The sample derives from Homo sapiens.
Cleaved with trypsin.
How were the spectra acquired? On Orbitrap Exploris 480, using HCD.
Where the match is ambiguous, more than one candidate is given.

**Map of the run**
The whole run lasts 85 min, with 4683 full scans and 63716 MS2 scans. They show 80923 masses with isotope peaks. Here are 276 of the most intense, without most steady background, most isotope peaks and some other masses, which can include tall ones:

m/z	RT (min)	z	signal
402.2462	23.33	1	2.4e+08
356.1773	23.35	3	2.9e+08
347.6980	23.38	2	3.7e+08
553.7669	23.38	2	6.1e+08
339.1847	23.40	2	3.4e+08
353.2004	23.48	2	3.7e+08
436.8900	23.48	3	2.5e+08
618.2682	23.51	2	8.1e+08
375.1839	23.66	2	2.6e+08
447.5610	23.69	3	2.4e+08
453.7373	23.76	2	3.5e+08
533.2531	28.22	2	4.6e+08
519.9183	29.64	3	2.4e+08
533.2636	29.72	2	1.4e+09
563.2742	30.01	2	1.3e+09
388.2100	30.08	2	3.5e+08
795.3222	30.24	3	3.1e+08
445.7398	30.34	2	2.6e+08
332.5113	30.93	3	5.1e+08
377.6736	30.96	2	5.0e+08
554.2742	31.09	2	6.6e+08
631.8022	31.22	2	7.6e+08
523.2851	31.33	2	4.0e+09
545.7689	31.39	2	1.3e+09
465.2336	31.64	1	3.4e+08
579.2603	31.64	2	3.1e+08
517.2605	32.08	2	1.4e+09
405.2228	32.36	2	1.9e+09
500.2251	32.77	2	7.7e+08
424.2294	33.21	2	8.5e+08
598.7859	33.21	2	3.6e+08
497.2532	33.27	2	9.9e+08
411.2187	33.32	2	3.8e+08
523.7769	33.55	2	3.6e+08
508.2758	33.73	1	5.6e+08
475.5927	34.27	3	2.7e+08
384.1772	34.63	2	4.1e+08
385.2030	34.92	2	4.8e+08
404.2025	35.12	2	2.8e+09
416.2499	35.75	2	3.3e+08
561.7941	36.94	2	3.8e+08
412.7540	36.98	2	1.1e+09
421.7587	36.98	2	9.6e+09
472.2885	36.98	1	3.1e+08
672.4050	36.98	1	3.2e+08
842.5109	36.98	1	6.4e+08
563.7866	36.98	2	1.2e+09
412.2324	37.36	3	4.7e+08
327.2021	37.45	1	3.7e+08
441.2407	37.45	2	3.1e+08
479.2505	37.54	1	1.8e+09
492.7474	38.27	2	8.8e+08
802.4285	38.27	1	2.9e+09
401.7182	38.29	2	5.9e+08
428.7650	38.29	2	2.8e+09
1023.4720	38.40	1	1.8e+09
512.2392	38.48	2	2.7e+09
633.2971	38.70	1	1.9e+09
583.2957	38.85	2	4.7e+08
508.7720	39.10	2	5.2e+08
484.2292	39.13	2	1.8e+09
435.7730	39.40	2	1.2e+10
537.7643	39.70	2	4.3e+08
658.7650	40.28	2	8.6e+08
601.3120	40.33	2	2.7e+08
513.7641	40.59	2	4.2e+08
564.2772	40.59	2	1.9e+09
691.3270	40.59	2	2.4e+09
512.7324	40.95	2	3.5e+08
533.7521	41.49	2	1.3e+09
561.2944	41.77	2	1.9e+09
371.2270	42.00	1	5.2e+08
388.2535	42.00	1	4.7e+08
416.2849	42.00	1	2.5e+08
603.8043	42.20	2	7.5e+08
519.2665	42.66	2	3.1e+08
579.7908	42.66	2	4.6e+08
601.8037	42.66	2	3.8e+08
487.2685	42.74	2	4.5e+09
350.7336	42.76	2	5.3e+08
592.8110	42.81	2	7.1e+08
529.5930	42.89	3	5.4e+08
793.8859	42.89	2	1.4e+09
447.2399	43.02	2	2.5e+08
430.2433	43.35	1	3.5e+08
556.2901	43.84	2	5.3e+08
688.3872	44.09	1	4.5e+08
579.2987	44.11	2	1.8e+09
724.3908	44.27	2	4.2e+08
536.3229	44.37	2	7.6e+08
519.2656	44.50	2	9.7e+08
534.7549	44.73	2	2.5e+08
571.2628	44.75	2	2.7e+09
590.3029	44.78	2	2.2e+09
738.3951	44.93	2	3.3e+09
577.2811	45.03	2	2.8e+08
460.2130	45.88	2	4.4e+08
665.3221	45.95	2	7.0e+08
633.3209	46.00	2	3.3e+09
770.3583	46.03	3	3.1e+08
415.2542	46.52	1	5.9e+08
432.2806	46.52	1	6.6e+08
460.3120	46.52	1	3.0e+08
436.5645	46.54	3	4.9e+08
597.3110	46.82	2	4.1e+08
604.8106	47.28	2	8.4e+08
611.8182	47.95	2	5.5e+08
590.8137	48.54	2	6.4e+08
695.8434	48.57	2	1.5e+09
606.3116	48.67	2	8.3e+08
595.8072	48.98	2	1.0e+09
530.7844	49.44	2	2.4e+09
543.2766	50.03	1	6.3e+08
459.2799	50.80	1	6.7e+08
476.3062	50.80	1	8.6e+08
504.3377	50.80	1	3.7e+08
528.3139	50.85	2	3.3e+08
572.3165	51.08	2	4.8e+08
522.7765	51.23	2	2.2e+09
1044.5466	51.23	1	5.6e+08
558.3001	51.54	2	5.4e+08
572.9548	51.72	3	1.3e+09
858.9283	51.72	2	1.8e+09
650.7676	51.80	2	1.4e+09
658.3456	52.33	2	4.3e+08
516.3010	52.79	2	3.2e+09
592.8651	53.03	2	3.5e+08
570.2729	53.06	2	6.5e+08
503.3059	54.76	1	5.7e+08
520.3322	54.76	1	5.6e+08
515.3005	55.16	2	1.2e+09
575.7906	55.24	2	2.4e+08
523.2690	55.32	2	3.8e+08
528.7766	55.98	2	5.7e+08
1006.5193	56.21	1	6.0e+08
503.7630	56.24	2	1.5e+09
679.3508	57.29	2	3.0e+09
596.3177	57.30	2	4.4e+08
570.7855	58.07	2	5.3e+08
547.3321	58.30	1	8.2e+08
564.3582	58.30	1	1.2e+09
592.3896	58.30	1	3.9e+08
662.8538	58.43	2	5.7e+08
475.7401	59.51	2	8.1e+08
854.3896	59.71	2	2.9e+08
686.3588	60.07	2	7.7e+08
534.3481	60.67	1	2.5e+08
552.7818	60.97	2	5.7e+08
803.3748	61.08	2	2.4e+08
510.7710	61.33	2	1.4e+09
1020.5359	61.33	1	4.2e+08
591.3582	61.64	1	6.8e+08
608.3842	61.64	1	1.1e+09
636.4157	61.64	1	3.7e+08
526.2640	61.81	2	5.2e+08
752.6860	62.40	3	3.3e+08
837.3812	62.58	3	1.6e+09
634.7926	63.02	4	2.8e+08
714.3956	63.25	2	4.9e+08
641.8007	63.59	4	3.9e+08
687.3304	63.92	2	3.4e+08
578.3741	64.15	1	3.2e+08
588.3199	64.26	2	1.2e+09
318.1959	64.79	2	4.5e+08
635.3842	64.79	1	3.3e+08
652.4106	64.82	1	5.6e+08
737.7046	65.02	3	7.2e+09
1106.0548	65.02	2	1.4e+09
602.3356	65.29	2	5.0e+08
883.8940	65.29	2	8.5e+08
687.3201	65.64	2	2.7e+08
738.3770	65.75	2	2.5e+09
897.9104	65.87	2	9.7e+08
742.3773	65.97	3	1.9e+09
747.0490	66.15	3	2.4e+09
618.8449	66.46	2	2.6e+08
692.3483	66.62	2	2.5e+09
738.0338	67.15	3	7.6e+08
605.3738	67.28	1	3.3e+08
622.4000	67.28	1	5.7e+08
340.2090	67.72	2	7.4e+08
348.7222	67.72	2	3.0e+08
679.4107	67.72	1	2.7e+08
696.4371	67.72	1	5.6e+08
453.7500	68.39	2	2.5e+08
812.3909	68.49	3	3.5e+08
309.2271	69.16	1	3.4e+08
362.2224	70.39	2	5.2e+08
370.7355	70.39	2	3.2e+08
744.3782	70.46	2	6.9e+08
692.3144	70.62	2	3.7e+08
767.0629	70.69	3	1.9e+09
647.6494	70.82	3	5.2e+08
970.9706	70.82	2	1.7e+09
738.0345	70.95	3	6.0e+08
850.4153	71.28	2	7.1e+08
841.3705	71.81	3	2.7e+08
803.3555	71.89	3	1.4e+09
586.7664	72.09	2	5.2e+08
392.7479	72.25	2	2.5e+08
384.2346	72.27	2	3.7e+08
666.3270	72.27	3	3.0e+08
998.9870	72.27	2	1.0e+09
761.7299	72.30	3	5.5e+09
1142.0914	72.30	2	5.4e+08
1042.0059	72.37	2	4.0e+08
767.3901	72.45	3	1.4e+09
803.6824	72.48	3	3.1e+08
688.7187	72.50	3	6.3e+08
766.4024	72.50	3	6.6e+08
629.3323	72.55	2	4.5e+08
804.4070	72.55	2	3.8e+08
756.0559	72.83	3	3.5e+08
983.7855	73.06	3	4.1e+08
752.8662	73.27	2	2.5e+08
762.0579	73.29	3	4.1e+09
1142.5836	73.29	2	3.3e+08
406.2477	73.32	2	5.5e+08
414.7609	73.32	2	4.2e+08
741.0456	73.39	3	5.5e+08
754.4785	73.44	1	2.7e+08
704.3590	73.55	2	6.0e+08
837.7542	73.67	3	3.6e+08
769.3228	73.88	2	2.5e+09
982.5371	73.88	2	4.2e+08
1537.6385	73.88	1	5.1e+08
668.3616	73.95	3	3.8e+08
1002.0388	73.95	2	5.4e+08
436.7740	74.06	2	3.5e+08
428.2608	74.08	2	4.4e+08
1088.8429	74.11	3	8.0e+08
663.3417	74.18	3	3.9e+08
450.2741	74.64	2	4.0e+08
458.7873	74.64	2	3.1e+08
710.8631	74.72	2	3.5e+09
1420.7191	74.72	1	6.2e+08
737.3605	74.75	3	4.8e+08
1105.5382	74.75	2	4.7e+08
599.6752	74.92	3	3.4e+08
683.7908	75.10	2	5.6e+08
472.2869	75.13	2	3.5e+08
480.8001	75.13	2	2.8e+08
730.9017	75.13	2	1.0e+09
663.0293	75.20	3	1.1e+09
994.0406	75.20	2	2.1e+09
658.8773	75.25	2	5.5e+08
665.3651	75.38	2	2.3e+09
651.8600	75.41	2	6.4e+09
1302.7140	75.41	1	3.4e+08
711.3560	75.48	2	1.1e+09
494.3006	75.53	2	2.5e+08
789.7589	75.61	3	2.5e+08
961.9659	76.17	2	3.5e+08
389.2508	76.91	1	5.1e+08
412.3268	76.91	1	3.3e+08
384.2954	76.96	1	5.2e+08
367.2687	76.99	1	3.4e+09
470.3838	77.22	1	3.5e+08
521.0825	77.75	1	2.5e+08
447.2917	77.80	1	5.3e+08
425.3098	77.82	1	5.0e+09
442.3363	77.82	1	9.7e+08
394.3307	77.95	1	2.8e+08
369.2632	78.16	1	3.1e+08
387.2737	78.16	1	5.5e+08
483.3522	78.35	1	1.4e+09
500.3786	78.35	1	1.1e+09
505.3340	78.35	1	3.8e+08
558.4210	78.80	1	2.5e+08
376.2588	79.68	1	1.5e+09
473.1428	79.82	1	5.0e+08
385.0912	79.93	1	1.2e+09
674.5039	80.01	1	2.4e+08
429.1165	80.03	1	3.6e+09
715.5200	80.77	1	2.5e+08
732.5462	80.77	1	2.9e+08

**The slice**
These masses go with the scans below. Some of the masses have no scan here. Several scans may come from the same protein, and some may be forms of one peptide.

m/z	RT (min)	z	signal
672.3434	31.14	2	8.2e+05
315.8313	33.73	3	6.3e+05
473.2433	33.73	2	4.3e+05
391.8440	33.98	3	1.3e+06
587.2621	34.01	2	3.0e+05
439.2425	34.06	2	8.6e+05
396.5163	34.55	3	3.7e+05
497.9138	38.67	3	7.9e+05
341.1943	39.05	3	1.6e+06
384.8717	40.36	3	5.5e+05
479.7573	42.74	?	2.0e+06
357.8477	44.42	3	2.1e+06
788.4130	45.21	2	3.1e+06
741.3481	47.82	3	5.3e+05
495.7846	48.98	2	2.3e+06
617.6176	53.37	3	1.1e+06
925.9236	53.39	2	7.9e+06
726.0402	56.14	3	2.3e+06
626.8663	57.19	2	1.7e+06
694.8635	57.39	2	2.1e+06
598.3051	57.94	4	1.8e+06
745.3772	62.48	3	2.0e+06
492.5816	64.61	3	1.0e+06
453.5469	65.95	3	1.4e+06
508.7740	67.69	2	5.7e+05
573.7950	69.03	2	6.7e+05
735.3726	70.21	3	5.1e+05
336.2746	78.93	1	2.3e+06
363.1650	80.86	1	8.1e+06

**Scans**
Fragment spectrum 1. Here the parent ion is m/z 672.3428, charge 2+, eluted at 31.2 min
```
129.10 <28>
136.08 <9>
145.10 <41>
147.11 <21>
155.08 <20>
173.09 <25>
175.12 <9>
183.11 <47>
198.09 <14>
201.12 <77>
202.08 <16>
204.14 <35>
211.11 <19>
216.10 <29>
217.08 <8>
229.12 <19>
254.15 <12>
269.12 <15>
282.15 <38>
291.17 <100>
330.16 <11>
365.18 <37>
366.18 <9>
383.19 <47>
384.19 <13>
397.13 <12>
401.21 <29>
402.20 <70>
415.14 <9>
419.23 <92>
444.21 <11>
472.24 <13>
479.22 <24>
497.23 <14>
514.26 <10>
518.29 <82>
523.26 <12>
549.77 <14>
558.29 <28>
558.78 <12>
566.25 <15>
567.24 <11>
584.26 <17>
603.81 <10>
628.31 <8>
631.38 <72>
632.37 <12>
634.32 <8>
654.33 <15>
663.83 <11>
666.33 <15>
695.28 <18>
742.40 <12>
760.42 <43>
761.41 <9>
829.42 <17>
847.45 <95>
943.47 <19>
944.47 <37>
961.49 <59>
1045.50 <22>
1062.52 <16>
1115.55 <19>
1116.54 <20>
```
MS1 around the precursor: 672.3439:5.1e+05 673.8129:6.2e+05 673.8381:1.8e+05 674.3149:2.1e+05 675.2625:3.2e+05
Proposed peptide: EVAT[Dehydrated]NSELVQSGK
Chance of being right: 85%
Alternative assignments: none of these - 15%
Protein: Keratin, type I cytoskeletal 14 (KRT14, P02533) (or a close relative), a common contaminant
Assigned peaks:
129.10  y(1)-H2O
147.11  y(1)
155.08  internal AT[Dehydrated]
198.09  internal T[Dehydrated]N
201.12  a(2)
202.08  internal NS
204.14  y(2)
211.11  b(2)-H2O
216.10  internal QS
229.12  b(2)
254.15  internal VAT[Dehydrated]
282.15  b(3)-H2O
291.17  y(3)
330.16  internal SEL
365.18  b(4)-H2O
383.19  b(4)
401.21  y(4)-H2O
402.20  y(4)-NH3
419.23  y(4)
444.21  internal NSEL
472.24  y(9)-H2O²⁺
479.22  b(5)-H2O
497.23  b(5)
514.26  y(10)-NH3²⁺
518.29  y(5)
549.77  y(11)-NH3²⁺
558.29  y(11)²⁺
566.25  b(6)-H2O
567.24  b(6)-NH3
584.26  b(6)
631.38  y(6)
663.83  precursor-NH3²⁺
742.40  y(7)-H2O
760.42  y(7)
847.45  y(8)
943.47  y(9)-H2O
944.47  y(9)-NH3
961.49  y(9)
1115.55  y(11)

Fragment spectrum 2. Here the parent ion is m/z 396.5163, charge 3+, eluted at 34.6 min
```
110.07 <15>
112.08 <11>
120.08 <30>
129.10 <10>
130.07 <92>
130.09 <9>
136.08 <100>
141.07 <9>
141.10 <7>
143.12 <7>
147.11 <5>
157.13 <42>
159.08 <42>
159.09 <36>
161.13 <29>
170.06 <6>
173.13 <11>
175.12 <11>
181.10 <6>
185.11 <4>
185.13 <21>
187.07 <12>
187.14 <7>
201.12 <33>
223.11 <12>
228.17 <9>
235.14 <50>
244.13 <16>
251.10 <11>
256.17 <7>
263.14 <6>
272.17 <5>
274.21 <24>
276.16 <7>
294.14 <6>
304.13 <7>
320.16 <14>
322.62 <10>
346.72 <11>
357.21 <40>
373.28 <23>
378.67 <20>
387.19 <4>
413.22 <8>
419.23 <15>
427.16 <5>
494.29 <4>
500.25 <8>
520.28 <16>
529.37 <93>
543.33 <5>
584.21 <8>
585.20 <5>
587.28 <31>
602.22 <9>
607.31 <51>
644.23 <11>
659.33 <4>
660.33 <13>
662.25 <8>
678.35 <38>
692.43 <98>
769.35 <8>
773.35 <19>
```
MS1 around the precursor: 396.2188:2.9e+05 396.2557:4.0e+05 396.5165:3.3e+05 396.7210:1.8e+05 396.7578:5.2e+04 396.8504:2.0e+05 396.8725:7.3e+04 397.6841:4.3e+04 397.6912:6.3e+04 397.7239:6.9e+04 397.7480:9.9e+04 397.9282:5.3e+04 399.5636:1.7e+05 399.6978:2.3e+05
Proposed peptide: no reliable match

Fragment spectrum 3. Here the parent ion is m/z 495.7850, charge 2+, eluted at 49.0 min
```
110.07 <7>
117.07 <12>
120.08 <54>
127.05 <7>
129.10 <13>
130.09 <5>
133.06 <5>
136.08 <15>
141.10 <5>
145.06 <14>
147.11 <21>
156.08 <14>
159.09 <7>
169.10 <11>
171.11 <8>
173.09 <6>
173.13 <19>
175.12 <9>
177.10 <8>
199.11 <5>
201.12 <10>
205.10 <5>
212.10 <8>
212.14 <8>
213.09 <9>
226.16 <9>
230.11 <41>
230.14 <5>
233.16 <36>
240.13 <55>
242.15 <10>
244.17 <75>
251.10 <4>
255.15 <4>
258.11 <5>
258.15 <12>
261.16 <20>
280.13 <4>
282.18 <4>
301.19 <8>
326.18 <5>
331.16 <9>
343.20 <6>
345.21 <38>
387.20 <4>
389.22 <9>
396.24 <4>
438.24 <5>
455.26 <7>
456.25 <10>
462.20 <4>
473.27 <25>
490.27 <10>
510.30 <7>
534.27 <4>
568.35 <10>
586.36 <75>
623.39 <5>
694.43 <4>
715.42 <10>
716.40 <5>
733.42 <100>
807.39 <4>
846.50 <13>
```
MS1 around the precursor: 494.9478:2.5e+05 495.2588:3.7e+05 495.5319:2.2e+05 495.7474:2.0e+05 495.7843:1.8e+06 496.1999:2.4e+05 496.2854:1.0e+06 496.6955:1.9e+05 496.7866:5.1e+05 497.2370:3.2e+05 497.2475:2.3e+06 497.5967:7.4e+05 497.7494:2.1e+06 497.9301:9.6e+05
Proposed peptide: GSLFLQTPK
Chance of being right: 99%
Protein: L-lactate dehydrogenase B chain (LDHB, P07195)
Assigned peaks:
117.07  a(2)
120.08  F immonium
127.05  b(2)-H2O
129.10  y(1)-H2O
130.09  y(1)-NH3
145.06  b(2)
147.11  y(1)
171.11  internal TP-CO
173.13  internal SL-CO
199.11  internal TP
201.12  internal SL
212.10  internal QT-H2O
226.16  y(2)-H2O
230.11  internal QT
233.16  internal LF-CO
240.13  b(3)-H2O
242.15  internal LQ
244.17  y(2)
258.15  b(3)
261.16  internal LF
343.20  internal LQT
345.21  y(3)
389.22  internal FLQ
455.26  y(4)-H2O
456.25  y(4)-NH3
473.27  y(4)
490.27  internal FLQT
568.35  y(5)-H2O
586.36  y(5)
715.42  y(6)-H2O
716.40  y(6)-NH3
733.42  y(6)
846.50  y(7)

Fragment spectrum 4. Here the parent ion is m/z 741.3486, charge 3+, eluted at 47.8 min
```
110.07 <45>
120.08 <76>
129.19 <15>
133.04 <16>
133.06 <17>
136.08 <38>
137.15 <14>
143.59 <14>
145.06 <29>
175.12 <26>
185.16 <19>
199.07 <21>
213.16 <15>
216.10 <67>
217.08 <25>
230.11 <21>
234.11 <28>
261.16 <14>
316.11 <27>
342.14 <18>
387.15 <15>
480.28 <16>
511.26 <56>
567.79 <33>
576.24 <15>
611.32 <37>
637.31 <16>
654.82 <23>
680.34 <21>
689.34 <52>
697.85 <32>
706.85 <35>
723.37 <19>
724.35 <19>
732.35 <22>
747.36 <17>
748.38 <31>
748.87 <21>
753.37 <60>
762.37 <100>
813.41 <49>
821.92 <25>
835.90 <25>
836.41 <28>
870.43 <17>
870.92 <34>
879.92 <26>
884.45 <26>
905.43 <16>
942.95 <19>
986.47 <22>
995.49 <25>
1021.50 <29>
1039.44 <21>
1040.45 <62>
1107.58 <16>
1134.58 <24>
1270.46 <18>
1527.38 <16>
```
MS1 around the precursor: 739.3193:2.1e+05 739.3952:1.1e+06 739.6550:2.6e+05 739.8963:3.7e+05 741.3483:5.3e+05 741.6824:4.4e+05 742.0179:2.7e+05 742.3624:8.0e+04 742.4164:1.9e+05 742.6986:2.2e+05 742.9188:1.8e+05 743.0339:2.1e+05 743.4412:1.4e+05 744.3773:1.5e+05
Proposed peptide: RLLEGEDAHLSSSQFSSGSQS
Chance of being right: 90%
Protein: Keratin, type I cytoskeletal 14 (KRT14, P02533) (or a close relative), a common contaminant
Assigned peaks:
110.07  H immonium
120.08  F immonium
145.06  internal SG
216.10  y(2)-H2O
217.08  y(2)-NH3
234.11  y(2)
316.11  internal EGE
511.26  b(9)²⁺
567.79  b(10)²⁺
611.32  b(11)²⁺
654.82  b(12)²⁺
689.34  b(13)-H2O²⁺
753.37  b(14)-H2O²⁺
762.37  b(14)²⁺
813.41  b(7)
835.90  b(15)²⁺
836.41  b(15)²⁺+i
870.92  b(16)-NH3²⁺
884.45  b(8)
1021.50  b(9)
1134.58  b(10)

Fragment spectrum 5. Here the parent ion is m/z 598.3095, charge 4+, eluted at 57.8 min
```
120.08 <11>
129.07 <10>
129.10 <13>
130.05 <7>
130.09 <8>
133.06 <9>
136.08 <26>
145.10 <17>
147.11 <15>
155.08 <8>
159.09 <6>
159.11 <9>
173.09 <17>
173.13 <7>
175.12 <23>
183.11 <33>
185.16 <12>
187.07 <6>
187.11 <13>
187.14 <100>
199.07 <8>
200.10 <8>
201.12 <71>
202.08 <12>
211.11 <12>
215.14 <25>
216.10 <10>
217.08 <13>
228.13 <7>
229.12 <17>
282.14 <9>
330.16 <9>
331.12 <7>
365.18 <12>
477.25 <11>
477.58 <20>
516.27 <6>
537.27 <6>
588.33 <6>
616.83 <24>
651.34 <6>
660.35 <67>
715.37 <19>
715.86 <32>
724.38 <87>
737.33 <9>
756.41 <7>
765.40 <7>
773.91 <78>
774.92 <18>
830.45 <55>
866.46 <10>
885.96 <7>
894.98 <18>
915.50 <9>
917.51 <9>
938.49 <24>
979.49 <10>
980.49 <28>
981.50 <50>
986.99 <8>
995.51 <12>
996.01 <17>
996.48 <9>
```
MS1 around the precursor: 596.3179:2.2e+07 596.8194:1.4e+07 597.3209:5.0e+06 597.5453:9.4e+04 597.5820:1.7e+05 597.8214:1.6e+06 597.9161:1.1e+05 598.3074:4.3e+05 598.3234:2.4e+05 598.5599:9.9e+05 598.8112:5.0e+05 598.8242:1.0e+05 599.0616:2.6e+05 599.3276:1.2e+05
Proposed peptide: EVATNSELVQSGK[Carboxymethyl]SEISELRR
Chance of being right: 65%
Alternative assignments: none of these - 35%
Protein: Keratin, type I cytoskeletal 14 (KRT14, P02533) (or a close relative), a common contaminant, if the peptide is right
Assigned peaks:
145.10  internal AT-CO
155.08  internal AT-H2O
173.09  internal AT
175.12  y(1)
199.07  internal SE-H2O
201.12  a(2)
202.08  internal NS
211.11  b(2)-H2O
216.10  internal TN
217.08  internal SE
228.13  internal VQ
229.12  b(2)
282.14  b(3)-H2O
330.16  internal SEL
331.12  internal NSE
516.27  y(13)³⁺
588.33  y(9)²⁺
616.83  y(10)²⁺
651.34  y(11)-H2O²⁺
660.35  y(11)²⁺
715.37  y(12)-H2O²⁺
715.86  y(12)-NH3²⁺
724.38  y(12)²⁺
765.40  y(13)-NH3²⁺
773.91  y(13)²⁺
830.45  y(14)²⁺
885.96  y(15)-H2O²⁺
894.98  y(15)²⁺
938.49  y(16)²⁺
986.99  y(17)-NH3²⁺
995.51  y(17)²⁺
996.01  y(17)²⁺+i

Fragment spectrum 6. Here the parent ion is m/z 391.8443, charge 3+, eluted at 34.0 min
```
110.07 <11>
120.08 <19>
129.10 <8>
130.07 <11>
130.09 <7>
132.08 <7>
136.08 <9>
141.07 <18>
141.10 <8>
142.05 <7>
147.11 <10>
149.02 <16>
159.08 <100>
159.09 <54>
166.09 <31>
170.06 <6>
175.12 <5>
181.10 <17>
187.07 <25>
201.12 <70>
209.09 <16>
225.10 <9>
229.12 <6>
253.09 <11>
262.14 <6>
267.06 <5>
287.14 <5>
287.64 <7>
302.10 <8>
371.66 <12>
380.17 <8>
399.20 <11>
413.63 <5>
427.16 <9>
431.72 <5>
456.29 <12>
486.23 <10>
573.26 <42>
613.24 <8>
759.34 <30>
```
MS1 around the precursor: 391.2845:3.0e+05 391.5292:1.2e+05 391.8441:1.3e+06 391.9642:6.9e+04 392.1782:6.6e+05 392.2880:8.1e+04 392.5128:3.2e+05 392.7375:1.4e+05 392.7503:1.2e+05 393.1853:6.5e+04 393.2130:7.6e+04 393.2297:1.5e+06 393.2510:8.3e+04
Proposed peptide: DADLWSSHDK
Chance of being right: 99%
Protein: Serine hydroxymethyltransferase, cytosolic (SHMT1, P34896)
Assigned peaks:
110.07  H immonium
129.10  y(1)-H2O
130.09  y(1)-NH3
147.11  y(1)
159.08  a(2)
159.09  W immonium
187.07  b(2)
201.12  internal DL-CO
225.10  internal SH
229.12  internal DL
253.09  internal HD
262.14  y(2)
287.14  y(5)²⁺
302.10  b(3)
371.66  y(6)-NH3²⁺
380.17  y(6)²⁺
399.20  y(3)
427.16  internal SSHD
486.23  y(4)
573.26  y(5)
759.34  y(6)

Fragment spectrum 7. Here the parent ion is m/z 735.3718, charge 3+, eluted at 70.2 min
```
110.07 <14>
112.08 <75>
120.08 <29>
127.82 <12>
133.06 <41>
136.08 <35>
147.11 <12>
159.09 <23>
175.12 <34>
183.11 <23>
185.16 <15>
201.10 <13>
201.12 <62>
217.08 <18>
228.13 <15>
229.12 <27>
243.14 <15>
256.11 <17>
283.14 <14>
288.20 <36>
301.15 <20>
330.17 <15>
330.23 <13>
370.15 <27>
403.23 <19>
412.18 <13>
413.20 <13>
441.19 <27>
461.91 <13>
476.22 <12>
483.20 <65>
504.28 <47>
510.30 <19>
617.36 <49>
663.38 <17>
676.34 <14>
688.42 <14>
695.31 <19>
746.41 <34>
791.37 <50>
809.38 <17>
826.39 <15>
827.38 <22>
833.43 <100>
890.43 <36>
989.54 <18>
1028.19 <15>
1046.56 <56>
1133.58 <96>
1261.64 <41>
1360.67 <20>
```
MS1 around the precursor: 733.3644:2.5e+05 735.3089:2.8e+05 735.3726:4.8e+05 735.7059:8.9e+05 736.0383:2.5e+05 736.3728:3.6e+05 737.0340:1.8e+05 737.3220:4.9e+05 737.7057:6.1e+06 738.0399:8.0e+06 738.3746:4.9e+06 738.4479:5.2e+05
Proposed peptide: EVATNSELVQSGK[Formyl]SEISELR
Chance of being right: 90%
Protein: Keratin, type I cytoskeletal 14 (KRT14, P02533) (or a close relative), a common contaminant
Assigned peaks:
175.12  y(1)
201.12  a(2)
217.08  internal SE
228.13  internal VQ
229.12  b(2)
243.14  internal EL
283.14  internal SGK[Formyl]-H2O
288.20  y(2)
301.15  internal SGK[Formyl]
504.28  y(4)
617.36  y(5)
746.41  y(6)
826.39  b(8)-H2O
827.38  b(8)-NH3
833.43  y(7)
989.54  y(8)
1046.56  y(9)
1133.58  y(10)
1261.64  y(11)

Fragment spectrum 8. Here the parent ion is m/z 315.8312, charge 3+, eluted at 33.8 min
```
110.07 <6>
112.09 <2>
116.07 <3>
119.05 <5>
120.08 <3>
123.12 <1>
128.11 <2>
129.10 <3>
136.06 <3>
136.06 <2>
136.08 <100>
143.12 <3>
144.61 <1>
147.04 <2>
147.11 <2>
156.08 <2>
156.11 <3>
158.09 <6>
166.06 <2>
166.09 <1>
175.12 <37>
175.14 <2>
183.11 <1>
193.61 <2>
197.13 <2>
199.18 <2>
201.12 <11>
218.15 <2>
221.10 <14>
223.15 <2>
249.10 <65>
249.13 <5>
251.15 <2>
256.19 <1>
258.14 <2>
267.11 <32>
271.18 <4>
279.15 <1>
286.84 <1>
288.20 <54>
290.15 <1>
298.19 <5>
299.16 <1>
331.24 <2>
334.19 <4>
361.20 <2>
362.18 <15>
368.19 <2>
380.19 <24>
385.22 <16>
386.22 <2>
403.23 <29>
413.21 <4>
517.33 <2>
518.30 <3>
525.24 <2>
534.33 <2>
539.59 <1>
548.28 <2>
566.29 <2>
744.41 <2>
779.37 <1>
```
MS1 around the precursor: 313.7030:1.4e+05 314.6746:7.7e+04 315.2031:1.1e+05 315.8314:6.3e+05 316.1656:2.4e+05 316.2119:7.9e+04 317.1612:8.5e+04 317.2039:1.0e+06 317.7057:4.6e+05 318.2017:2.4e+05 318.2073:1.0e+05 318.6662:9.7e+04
Proposed peptide: EHIYDLR
Chance of being right: 98%
Protein: Clathrin interactor 1 (CLINT1, Q14677)
Assigned peaks:
110.07  H immonium
112.09  R-NH3 immonium
136.08  Y immonium
144.61  y(2)²⁺
158.09  y(1)-NH3
175.12  y(1)
193.61  y(3)-NH3²⁺
223.15  internal HI-CO
249.10  b(2)-H2O
251.15  internal HI
267.11  b(2)
271.18  y(2)-NH3
288.20  y(2)
362.18  b(3)-H2O
380.19  b(3)
385.22  y(3)-H2O
403.23  y(3)
525.24  b(4)-H2O
548.28  y(4)-H2O
566.29  y(4)

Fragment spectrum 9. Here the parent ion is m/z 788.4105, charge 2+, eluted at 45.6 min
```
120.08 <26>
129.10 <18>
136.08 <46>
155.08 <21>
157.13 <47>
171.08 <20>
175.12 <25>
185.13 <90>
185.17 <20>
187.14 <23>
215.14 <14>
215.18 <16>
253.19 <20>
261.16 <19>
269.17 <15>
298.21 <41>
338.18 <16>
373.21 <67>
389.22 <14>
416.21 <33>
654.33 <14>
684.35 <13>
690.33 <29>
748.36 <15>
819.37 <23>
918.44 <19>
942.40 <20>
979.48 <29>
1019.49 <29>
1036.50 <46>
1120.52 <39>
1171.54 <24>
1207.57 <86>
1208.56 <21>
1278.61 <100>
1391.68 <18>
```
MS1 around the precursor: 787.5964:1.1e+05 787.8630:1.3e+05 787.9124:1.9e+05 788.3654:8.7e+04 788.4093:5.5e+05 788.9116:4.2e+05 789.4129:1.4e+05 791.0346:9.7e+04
Proposed peptide: IAIASTTVETTDPEK
Chance of being right: 99%
Protein: Rab GDP dissociation inhibitor alpha (GDI1, P31150)
Assigned peaks:
129.10  y(1)-H2O
157.13  a(2)
185.13  b(2)
298.21  b(3)
373.21  y(3)
690.33  y(6)
819.37  y(7)
918.44  y(8)
1019.49  y(9)
1120.52  y(10)
1207.57  y(11)
1278.61  y(12)
1391.68  y(13)

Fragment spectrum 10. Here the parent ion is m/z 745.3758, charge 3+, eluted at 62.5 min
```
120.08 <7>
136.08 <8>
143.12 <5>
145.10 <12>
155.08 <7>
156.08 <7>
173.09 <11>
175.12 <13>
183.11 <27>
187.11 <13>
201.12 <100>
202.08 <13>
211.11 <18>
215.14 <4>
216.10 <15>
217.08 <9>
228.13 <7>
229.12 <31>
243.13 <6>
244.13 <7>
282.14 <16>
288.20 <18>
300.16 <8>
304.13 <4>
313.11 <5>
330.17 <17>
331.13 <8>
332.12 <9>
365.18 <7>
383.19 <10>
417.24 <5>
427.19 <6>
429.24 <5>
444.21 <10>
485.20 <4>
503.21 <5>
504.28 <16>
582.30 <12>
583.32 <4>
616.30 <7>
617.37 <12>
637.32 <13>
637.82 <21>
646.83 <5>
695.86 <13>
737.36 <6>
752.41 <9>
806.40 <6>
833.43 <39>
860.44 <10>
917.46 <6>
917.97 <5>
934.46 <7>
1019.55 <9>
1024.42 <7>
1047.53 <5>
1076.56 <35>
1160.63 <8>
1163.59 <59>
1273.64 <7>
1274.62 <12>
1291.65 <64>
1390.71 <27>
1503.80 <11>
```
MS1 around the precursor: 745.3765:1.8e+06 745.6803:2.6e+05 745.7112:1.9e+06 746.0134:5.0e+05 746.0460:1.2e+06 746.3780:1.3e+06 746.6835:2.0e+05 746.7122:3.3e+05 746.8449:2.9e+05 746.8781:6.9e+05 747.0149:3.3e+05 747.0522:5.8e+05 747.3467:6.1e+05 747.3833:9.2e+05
Against scan 7, the neutral mass is about 30.01 Da heavier. The peaks in common include that scan's b(2), y(1), y(2), y(4), y(5) and y(7). Shifted by that mass: that scan's y(9) to 1076.56, y(10) to 1163.59, y(11) to 1291.65.
Proposed peptide: EVATNSELVQSGK[Carboxymethyl]SEISELR
Chance of being right: 75%
Alternative assignments: none of these - 25%
Protein: Keratin, type I cytoskeletal 14 (KRT14, P02533) (or a close relative), a common contaminant, if the peptide is right
Assigned peaks:
145.10  internal AT-CO
155.08  internal AT-H2O
173.09  internal AT
175.12  y(1)
201.12  a(2)
202.08  internal NS
211.11  b(2)-H2O
215.14  internal EL-CO
216.10  internal TN
217.08  internal SE
228.13  internal VQ
229.12  b(2)
243.13  internal EL
244.13  y(4)-NH3²⁺
282.14  b(3)-H2O
288.20  y(2)
300.16  b(3)
313.11  internal NSE-H2O
330.17  internal SEL
331.13  internal NSE
383.19  b(4)-H2O
417.24  y(3)
429.24  internal SELV
444.21  internal NSEL
504.28  y(4)
582.30  y(10)²⁺
617.37  y(5)
637.32  y(11)-H2O²⁺
637.82  y(11)-NH3²⁺
695.86  y(12)²⁺
752.41  y(13)²⁺
833.43  y(7)
860.44  y(15)²⁺
917.46  y(16)²⁺
1076.56  y(9)
1163.59  y(10)
1273.64  y(11)-H2O
1274.62  y(11)-NH3
1291.65  y(11)
1390.71  y(12)
1503.80  y(13)

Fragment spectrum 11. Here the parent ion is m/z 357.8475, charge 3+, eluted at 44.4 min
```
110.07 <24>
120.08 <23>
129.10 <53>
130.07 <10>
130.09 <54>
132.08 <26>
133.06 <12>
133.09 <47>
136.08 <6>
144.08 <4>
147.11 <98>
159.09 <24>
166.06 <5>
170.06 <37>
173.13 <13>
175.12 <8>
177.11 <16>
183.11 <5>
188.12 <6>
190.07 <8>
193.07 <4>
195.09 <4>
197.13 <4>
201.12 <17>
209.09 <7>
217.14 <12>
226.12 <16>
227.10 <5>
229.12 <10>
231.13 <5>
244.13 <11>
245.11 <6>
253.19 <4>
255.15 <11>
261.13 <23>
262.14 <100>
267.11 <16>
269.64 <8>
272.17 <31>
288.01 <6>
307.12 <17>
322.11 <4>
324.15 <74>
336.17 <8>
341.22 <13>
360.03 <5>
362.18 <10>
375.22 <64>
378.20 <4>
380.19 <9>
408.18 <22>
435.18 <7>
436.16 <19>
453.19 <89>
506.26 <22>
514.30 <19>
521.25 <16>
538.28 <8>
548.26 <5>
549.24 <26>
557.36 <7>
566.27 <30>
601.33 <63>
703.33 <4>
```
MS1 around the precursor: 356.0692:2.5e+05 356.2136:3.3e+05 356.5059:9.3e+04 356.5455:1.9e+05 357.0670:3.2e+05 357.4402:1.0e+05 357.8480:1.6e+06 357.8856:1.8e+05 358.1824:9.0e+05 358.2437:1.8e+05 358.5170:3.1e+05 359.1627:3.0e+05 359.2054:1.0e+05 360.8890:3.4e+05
Proposed peptide: WHELMLDK
Chance of being right: 99%
Protein: Acid ceramidase (ASAH1, Q13510)
Assigned peaks:
110.07  H immonium
129.10  y(1)-H2O
130.09  y(1)-NH3
147.11  y(1)
159.09  W immonium
188.12  y(3)²⁺
201.12  internal LD-CO
229.12  internal LD
244.13  y(2)-H2O
245.11  y(2)-NH3
262.14  y(2)
267.11  internal HE
324.15  b(2)
362.18  internal HEL-H2O
375.22  y(3)
380.19  internal HEL
435.18  b(3)-H2O
453.19  b(3)
506.26  y(4)
538.28  a(4)
548.26  b(4)-H2O
566.27  b(4)

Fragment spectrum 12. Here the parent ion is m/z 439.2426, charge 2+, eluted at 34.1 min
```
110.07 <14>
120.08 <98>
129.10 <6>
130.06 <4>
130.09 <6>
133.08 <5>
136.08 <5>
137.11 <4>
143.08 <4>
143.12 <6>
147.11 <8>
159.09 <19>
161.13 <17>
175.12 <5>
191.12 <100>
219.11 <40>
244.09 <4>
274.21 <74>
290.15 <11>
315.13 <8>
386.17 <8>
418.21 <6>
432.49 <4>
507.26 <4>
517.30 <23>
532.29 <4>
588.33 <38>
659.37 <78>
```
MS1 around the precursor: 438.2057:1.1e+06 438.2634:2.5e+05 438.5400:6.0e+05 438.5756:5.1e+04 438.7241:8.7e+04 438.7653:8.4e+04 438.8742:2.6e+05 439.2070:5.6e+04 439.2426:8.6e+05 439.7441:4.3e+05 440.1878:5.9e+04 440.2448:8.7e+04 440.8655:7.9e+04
Proposed peptide: no confident match

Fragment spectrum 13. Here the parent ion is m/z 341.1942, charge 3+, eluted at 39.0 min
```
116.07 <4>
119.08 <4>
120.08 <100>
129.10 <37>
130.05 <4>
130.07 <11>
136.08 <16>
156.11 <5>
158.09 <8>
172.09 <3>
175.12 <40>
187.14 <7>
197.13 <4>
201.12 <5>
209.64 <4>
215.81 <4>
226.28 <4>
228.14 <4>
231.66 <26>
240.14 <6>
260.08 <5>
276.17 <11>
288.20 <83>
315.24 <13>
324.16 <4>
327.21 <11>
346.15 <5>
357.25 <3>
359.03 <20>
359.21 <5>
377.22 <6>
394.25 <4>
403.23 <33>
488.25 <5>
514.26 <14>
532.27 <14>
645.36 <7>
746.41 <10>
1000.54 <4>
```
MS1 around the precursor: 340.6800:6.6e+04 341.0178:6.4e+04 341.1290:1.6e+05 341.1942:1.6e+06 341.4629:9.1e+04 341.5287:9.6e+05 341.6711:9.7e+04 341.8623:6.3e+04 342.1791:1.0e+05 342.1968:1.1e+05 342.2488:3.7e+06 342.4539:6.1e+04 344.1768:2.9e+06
Proposed peptide: FKTIEDLR
Chance of being right: 99%
Protein: Keratin, type I cytoskeletal 14 (KRT14, P02533) (or a close relative), a common contaminant
Assigned peaks:
120.08  F immonium
158.09  y(1)-NH3
175.12  y(1)
276.17  b(2)
288.20  y(2)
359.21  b(3)-H2O
377.22  b(3)
403.23  y(3)
514.26  y(4)-H2O
532.27  y(4)
645.36  y(5)
746.41  y(6)

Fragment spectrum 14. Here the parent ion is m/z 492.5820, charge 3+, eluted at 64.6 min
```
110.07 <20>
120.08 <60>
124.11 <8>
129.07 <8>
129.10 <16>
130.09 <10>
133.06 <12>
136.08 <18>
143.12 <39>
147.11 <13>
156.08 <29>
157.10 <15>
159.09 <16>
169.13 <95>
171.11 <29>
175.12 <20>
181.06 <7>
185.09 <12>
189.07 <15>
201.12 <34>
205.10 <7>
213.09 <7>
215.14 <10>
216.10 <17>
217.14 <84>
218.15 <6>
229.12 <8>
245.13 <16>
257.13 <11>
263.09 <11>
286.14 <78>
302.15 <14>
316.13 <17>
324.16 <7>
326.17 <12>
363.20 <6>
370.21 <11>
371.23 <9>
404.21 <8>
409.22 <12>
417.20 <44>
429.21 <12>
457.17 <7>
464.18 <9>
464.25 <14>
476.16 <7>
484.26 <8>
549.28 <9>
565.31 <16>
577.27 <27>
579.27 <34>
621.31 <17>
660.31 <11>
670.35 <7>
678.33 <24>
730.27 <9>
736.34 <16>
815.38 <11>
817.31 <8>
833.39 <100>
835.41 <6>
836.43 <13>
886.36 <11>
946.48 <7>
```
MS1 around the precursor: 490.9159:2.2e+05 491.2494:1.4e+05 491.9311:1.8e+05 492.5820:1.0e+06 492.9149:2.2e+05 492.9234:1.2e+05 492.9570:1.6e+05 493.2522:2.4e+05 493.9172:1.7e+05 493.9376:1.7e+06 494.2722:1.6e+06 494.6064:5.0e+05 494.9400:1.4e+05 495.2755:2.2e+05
Proposed peptide: IMGLDLPDGGHLTH
Chance of being right: 99%
Protein: Serine hydroxymethyltransferase, cytosolic (SHMT1, P34896) (or a close relative)
Assigned peaks:
110.07  H immonium
129.07  y(2)²⁺
156.08  y(1)
217.14  a(2)
245.13  b(2)
257.13  y(2)
286.14  internal GLD
302.15  b(3)
326.17  internal DLP
370.21  y(3)
409.22  internal GHLT
417.20  y(8)²⁺
577.27  internal PDGGHL
621.31  y(6)
736.34  y(7)
815.38  y(8)-H2O
833.39  y(8)
946.48  y(9)

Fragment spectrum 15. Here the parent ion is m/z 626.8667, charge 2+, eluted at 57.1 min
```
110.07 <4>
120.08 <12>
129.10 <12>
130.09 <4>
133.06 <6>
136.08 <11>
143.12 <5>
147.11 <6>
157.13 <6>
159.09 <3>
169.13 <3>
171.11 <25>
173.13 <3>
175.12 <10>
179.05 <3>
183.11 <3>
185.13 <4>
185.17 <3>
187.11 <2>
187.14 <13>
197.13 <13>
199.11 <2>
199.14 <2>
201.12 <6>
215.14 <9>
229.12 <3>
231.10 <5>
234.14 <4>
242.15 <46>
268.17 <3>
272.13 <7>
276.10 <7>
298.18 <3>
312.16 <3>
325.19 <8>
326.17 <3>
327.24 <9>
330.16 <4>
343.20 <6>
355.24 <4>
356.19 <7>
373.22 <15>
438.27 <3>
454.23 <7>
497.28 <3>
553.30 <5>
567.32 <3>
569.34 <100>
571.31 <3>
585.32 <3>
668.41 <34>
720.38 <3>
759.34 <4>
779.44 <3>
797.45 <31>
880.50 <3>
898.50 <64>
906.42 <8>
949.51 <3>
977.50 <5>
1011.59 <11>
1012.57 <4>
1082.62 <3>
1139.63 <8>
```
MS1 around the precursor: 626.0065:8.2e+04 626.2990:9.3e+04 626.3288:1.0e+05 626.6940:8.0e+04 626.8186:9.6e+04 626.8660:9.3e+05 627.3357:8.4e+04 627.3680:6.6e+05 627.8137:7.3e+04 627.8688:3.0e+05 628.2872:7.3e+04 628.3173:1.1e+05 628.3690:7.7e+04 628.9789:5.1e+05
Proposed peptide: LGALTEVPVPTR
Chance of being right: 99%
Protein: Electrogenic sodium bicarbonate cotransporter 1 (SLC4A4, Q9Y6R1)
Assigned peaks:
143.12  a(2)
157.13  internal AL-CO
169.13  internal VP-CO
171.11  b(2)
175.12  y(1)
185.13  internal AL
187.14  internal LT-CO
197.13  internal VP
199.11  internal PT
201.12  internal EV-CO
215.14  internal LT
229.12  internal EV
231.10  internal TE
242.15  b(3)
298.18  internal VPT
312.16  internal TEV-H2O
326.17  internal EVP
327.24  a(4)
330.16  internal TEV
355.24  b(4)
356.19  y(3)-NH3
373.22  y(3)
438.27  b(5)-H2O
567.32  b(6)-H2O
569.34  y(5)
585.32  b(6)
668.41  y(6)
779.44  y(7)-H2O
797.45  y(7)
898.50  y(8)
1011.59  y(9)
1082.62  y(10)
1139.63  y(11)

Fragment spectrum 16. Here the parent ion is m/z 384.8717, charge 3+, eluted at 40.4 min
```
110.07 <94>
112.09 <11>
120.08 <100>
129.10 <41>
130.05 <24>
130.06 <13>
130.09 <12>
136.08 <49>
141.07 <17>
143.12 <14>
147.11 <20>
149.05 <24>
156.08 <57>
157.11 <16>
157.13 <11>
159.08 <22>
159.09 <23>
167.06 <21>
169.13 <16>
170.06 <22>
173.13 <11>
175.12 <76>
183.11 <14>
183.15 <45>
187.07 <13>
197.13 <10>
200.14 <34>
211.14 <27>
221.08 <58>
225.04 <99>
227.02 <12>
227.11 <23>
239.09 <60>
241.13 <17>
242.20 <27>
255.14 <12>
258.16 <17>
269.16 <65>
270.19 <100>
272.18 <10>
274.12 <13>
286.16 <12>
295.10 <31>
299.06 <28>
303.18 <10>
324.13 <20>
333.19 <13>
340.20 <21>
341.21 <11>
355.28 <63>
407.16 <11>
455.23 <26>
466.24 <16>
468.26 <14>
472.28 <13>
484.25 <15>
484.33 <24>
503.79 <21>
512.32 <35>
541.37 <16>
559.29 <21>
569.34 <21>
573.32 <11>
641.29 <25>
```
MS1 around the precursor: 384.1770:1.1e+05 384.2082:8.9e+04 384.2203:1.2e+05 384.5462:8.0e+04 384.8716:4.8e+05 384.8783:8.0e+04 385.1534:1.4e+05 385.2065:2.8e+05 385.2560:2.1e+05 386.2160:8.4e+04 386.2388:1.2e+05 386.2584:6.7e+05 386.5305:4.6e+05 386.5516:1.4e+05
Proposed peptide: RLLEGEDAHL
Chance of being right: 99%
Protein: Keratin, type I cytoskeletal 14 (KRT14, P02533) (or a close relative), a common contaminant
Assigned peaks:
110.07  H immonium
112.09  R-NH3 immonium
242.20  a(2)
269.16  y(2)
270.19  b(2)
324.13  internal DAH
340.20  y(3)
355.28  a(3)
455.23  y(4)
484.33  a(4)
512.32  b(4)
569.34  b(5)
641.29  y(6)

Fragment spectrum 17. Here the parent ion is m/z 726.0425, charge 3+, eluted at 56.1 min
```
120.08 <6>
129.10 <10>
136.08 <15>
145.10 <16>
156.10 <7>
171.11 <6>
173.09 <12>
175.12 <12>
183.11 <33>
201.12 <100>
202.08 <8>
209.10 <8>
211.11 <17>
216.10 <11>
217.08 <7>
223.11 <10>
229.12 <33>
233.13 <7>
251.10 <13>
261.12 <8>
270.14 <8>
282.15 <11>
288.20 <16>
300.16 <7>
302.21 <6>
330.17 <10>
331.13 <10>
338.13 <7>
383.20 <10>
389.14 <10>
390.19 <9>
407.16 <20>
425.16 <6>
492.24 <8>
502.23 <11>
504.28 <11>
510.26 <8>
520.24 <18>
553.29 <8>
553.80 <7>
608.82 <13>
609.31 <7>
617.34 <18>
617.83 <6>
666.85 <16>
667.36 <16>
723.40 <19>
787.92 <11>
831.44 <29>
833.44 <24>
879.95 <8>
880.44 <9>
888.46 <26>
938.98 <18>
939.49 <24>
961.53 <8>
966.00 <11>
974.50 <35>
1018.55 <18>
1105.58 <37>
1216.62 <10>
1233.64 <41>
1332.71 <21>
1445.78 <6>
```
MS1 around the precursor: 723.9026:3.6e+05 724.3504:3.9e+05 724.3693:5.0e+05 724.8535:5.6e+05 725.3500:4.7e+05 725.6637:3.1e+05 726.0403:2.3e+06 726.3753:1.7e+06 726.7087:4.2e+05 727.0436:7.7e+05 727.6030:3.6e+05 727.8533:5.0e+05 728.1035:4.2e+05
Compared with scan 7, this peptide measures about 27.99 Da lighter. Recurring here: that scan's b(2), y(1), y(2), y(4) and y(7). Shifted by that mass: scan 7's y(9) to 1018.55, y(10) to 1105.58, y(11) to 1233.64.
Proposed peptide: EVATNSELVQSGKSEISELR
Chance of being right: 99%
Protein: Keratin, type I cytoskeletal 14 (KRT14, P02533) (or a close relative), a common contaminant
Assigned peaks:
145.10  internal AT-CO
171.11  internal VA
173.09  internal AT
175.12  y(1)
201.12  a(2)
202.08  internal NS
211.11  b(2)-H2O
216.10  internal TN
217.08  internal SE
229.12  b(2)
282.15  b(3)-H2O
288.20  y(2)
300.16  b(3)
330.17  internal SEL
331.13  internal NSE
383.20  b(4)-H2O
504.28  y(4)
553.29  y(10)²⁺
666.85  y(12)²⁺
667.36  y(12)²⁺+i
723.40  y(13)²⁺
787.92  y(14)²⁺
831.44  y(15)²⁺
833.44  y(7)
879.95  y(16)-NH3²⁺
880.44  b(17)²⁺
888.46  y(16)²⁺
938.98  y(17)²⁺
939.49  y(17)²⁺+i
961.53  y(8)
974.50  y(18)²⁺
1018.55  y(9)
1105.58  y(10)
1216.62  y(11)-NH3
1233.64  y(11)
1332.71  y(12)
1445.78  y(13)

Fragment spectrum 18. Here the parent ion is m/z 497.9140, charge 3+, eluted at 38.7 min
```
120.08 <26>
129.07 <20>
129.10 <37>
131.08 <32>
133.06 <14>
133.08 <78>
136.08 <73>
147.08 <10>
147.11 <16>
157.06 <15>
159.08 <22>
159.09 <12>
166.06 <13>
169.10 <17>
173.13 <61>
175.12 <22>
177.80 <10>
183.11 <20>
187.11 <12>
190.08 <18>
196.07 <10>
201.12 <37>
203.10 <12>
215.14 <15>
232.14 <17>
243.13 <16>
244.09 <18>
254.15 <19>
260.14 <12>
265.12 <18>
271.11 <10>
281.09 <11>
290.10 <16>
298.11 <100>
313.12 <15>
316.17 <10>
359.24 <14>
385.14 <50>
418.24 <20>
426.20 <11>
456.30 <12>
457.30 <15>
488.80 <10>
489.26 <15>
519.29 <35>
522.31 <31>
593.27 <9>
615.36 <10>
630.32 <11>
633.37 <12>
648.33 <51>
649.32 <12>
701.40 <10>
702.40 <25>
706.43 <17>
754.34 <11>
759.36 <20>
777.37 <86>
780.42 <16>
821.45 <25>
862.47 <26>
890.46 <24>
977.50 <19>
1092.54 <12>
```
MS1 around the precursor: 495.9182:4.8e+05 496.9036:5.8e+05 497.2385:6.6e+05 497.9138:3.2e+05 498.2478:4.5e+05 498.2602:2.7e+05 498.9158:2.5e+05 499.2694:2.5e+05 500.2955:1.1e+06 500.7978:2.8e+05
Proposed peptide: ASLENSLEETK[Carboxymethyl]GR
Chance of being right: 75%
Alternative assignments: none of these - 25%
Protein: Keratin, type I cytoskeletal 14 (KRT14, P02533) (or a close relative), a common contaminant, if the peptide is right
Assigned peaks:
131.08  a(2)
159.08  b(2)
175.12  y(1)
232.14  y(2)
254.15  b(3)-H2O
260.14  y(4)²⁺
418.24  y(3)
519.29  y(4)
630.32  y(5)-H2O
648.33  y(5)
759.36  y(6)-H2O
777.37  y(6)
890.46  y(7)
977.50  y(8)

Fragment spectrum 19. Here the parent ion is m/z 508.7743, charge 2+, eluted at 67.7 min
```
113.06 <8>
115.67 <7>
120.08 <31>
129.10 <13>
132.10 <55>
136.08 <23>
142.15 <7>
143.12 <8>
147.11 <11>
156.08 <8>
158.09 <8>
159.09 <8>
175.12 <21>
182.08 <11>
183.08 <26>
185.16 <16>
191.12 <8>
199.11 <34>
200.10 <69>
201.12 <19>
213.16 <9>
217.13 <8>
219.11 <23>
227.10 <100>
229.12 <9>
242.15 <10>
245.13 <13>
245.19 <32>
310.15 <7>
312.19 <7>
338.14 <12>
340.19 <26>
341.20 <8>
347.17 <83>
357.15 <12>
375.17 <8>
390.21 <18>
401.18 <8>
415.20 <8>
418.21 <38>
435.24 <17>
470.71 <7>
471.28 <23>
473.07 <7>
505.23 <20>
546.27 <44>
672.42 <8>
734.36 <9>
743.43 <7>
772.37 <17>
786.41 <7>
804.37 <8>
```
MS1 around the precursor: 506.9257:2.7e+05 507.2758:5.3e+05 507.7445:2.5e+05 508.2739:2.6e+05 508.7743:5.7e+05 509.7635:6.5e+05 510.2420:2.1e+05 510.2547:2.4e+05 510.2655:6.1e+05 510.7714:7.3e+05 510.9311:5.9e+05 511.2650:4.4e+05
Proposed peptide: AQFAQPEIL
Chance of being right: 99%
Protein: Enoyl-CoA hydratase, mitochondrial (ECHS1, P30084)
Assigned peaks:
120.08  F immonium
132.10  y(1)
183.08  b(2)-NH3
191.12  internal FA-CO
199.11  internal PE-CO
200.10  b(2)
219.11  internal FA
227.10  internal PE
245.19  y(2)
340.19  internal PEI
347.17  b(3)
401.18  b(4)-NH3
418.21  b(4)
471.28  y(4)
546.27  b(5)
772.37  b(7)

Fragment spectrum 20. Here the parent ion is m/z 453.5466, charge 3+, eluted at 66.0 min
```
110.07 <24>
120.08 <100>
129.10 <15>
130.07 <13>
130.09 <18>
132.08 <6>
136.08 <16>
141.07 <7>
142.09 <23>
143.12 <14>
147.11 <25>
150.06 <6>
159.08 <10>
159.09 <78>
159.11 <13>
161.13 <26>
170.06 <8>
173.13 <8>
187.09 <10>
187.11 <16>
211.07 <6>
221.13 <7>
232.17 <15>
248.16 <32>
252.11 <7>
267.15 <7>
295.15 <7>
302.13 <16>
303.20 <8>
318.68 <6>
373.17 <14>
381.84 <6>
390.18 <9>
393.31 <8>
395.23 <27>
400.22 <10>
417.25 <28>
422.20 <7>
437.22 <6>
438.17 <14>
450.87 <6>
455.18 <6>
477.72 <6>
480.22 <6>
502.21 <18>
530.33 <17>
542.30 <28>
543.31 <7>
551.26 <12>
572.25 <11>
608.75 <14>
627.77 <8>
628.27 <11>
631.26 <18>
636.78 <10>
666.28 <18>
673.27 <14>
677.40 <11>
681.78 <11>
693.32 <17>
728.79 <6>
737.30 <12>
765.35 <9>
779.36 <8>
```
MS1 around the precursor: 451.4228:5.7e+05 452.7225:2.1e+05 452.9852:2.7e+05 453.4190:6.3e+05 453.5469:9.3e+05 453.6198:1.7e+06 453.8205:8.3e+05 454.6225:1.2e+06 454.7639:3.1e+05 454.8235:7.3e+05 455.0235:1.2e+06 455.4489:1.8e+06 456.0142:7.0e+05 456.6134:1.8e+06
Proposed peptide: K[Carboxymethyl]DAEEWFFTK
Chance of being right: 75%
Alternative assignments: none of these - 25%
Protein: Keratin, type I cytoskeletal 14 (KRT14, P02533) (or a close relative), a common contaminant, if the peptide is right
Assigned peaks:
120.08  F immonium
129.10  y(1)-H2O
130.09  y(1)-NH3
147.11  y(1)
159.09  W immonium
159.11  a(1)
187.09  b(3)²⁺
248.16  y(2)
267.15  internal FF-CO
295.15  internal FF
302.13  b(2)
373.17  b(3)
395.23  y(3)
502.21  b(4)
542.30  y(4)
631.26  b(5)

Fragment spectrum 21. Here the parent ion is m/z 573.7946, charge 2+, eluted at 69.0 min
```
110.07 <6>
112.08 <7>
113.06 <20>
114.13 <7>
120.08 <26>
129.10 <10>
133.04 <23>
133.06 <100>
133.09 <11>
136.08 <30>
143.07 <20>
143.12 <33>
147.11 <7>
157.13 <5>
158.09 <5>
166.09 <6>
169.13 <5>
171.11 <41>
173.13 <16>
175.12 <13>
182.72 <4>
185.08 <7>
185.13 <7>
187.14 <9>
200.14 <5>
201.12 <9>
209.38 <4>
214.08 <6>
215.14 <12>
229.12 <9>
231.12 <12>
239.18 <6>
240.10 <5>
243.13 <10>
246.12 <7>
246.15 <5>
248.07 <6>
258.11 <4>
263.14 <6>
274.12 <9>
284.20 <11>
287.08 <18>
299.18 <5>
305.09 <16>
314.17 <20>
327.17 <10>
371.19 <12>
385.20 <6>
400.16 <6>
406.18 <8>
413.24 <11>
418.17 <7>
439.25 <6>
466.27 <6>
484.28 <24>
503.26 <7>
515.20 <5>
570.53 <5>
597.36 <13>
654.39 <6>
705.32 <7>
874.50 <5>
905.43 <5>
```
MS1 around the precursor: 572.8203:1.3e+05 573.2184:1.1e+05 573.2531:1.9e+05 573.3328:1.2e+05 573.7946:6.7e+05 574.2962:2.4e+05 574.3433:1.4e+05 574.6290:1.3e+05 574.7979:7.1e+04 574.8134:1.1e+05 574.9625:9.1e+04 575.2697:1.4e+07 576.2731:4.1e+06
Proposed peptide: AVLEALGSC[Carbamidomethyl]LN
Chance of being right: 99%
Protein: Serine hydroxymethyltransferase, cytosolic (SHMT1, P34896)
Assigned peaks:
133.04  C(cam) immonium
133.06  y(1)
143.12  a(2)
171.11  b(2)
229.12  y(2)-NH3
246.15  y(2)
284.20  b(3)
287.08  internal GSC[Carbamidomethyl]-H2O
305.09  internal GSC[Carbamidomethyl]
314.17  internal LEA
371.19  internal EALG
406.18  y(3)
413.24  b(4)
466.27  b(5)-H2O
484.28  b(5)
597.36  b(6)
654.39  b(7)

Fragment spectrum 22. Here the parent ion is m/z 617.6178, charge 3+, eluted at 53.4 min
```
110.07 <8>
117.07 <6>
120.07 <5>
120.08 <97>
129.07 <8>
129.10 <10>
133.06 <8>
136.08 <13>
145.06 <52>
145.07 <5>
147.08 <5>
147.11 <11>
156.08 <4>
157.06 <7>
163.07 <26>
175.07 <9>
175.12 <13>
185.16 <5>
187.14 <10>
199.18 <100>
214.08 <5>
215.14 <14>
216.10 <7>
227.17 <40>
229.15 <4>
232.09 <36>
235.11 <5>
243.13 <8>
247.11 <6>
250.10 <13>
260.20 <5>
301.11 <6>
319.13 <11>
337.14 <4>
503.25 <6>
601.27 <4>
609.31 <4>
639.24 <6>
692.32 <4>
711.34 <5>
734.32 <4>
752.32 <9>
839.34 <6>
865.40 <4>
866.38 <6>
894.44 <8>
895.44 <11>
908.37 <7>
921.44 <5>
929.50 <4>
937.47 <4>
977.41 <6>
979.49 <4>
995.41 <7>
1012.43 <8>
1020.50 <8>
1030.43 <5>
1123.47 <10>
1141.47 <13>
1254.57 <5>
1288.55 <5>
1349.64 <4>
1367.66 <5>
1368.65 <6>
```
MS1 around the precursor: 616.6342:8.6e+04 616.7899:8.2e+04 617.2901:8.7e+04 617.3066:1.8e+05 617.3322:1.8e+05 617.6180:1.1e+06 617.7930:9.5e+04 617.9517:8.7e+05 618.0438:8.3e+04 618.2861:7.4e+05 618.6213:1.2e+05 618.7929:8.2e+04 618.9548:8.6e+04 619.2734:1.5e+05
Proposed peptide: LLEGEDAHLSSSQFSSGS
Chance of being right: 90%
Protein: Keratin, type I cytoskeletal 14 (KRT14, P02533) (or a close relative), a common contaminant
Assigned peaks:
110.07  H immonium
120.08  F immonium
145.06  y(2)-H2O
147.08  internal SS-CO
157.06  internal SS-H2O
163.07  y(2)
175.07  internal SS
199.18  a(2)
215.14  internal LE-CO
216.10  internal SQ
227.17  b(2)
232.09  y(3)-H2O
235.11  internal FS
243.13  internal LE
250.10  y(3)
319.13  y(4)-H2O
337.14  y(4)
865.40  b(8)
1349.64  b(13)-H2O

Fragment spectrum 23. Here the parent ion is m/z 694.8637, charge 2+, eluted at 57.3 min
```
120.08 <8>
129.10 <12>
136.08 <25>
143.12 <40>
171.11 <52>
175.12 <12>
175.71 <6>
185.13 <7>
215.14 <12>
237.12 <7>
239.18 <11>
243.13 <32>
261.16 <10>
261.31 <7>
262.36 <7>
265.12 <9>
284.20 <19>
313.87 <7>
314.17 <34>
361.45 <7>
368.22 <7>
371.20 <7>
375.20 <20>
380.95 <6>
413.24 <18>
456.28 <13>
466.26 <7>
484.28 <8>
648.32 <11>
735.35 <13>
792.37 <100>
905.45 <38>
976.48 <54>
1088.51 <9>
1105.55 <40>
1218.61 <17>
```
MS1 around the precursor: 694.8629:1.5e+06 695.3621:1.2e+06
Relative to scan 21, this peptide measures about 242.14 Da heavier. The peaks in common include that scan's b(2), b(3), b(4) and b(5). Moved by the same mass: scan 21's y(1) to 375.20 (y(3) here), y(3) to 648.32 (y(5) here).
Proposed peptide: AVLEALGSC[Carbamidomethyl]LNNK
Chance of being right: 99%
Protein: Serine hydroxymethyltransferase, cytosolic (SHMT1, P34896)
Assigned peaks:
129.10  y(1)-H2O
143.12  a(2)
171.11  b(2)
185.13  internal AL
215.14  internal LE-CO
243.13  internal LE
261.16  y(2)
284.20  b(3)
314.17  internal LEA
371.20  internal EALG
375.20  y(3)
413.24  b(4)
456.28  a(5)
466.26  b(5)-H2O
484.28  b(5)
648.32  y(5)
735.35  y(6)
792.37  y(7)
905.45  y(8)
976.48  y(9)
1088.51  y(10)-NH3
1105.55  y(10)
1218.61  y(11)

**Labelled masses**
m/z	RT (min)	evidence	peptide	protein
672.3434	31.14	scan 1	EVAT[Dehydrated]NSELVQSGK	KRT14 (or a close relative), a contaminant
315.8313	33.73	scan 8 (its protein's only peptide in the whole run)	EHIYDLR	CLINT1 (rests on one peptide)
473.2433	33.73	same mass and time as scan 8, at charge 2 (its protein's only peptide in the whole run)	EHIYDLR	CLINT1 (rests on one peptide)
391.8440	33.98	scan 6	DADLWSSHDK	SHMT1
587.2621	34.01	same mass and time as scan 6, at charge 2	DADLWSSHDK	SHMT1
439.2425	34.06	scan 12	unknown	-
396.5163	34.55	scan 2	unknown	-
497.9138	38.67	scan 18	ASLENSLEETK[Carboxymethyl]GR (uncertain)	KRT14 (or a close relative), a contaminant, if the peptide is right
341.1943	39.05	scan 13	FKTIEDLR	KRT14 (or a close relative), a contaminant
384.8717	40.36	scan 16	RLLEGEDAHL	KRT14 (or a close relative), a contaminant
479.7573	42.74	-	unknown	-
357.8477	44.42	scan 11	WHELMLDK	ASAH1
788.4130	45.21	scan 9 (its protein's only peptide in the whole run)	IAIASTTVETTDPEK	GDI1 (rests on one peptide)
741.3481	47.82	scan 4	RLLEGEDAHLSSSQFSSGSQS	KRT14 (or a close relative), a contaminant
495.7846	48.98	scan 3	GSLFLQTPK	LDHB
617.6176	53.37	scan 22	LLEGEDAHLSSSQFSSGS	KRT14 (or a close relative), a contaminant
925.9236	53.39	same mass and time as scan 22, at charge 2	LLEGEDAHLSSSQFSSGS	KRT14 (or a close relative), a contaminant
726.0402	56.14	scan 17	EVATNSELVQSGKSEISELR	KRT14 (or a close relative), a contaminant
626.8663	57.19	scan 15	LGALTEVPVPTR	SLC4A4
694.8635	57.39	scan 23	AVLEALGSC[Carbamidomethyl]LNNK	SHMT1
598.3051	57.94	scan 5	EVATNSELVQSGK[Carboxymethyl]SEISELRR (uncertain)	KRT14 (or a close relative), a contaminant, if the peptide is right
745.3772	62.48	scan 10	EVATNSELVQSGK[Carboxymethyl]SEISELR (uncertain)	KRT14 (or a close relative), a contaminant, if the peptide is right
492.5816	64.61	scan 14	IMGLDLPDGGHLTH	SHMT1 (or a close relative)
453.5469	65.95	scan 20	K[Carboxymethyl]DAEEWFFTK (uncertain)	KRT14 (or a close relative), a contaminant, if the peptide is right
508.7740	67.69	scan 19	AQFAQPEIL	ECHS1
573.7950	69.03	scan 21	AVLEALGSC[Carbamidomethyl]LN	SHMT1
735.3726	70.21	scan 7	EVATNSELVQSGK[Formyl]SEISELR	KRT14 (or a close relative), a contaminant
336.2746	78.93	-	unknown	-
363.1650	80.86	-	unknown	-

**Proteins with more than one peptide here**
- Scans 1, 4, 7, 13, 16, 17 and 22: 6 peptides of Keratin, type I cytoskeletal 14 (KRT14, P02533), a common contaminant. These scans cover residues 166-173, 316-335 and 417-437 of its 472 residues. 4 of the peptides could also come from a close relative. Scans 5, 10, 18 and 20 may belong here too.
- Scans 6, 14, 21 and 23: 4 peptides of Serine hydroxymethyltransferase, cytosolic (SHMT1, P34896). These scans cover residues 11-20, 60-72 and 138-151 of its 483 residues. 1 of the peptides could also come from a close relative.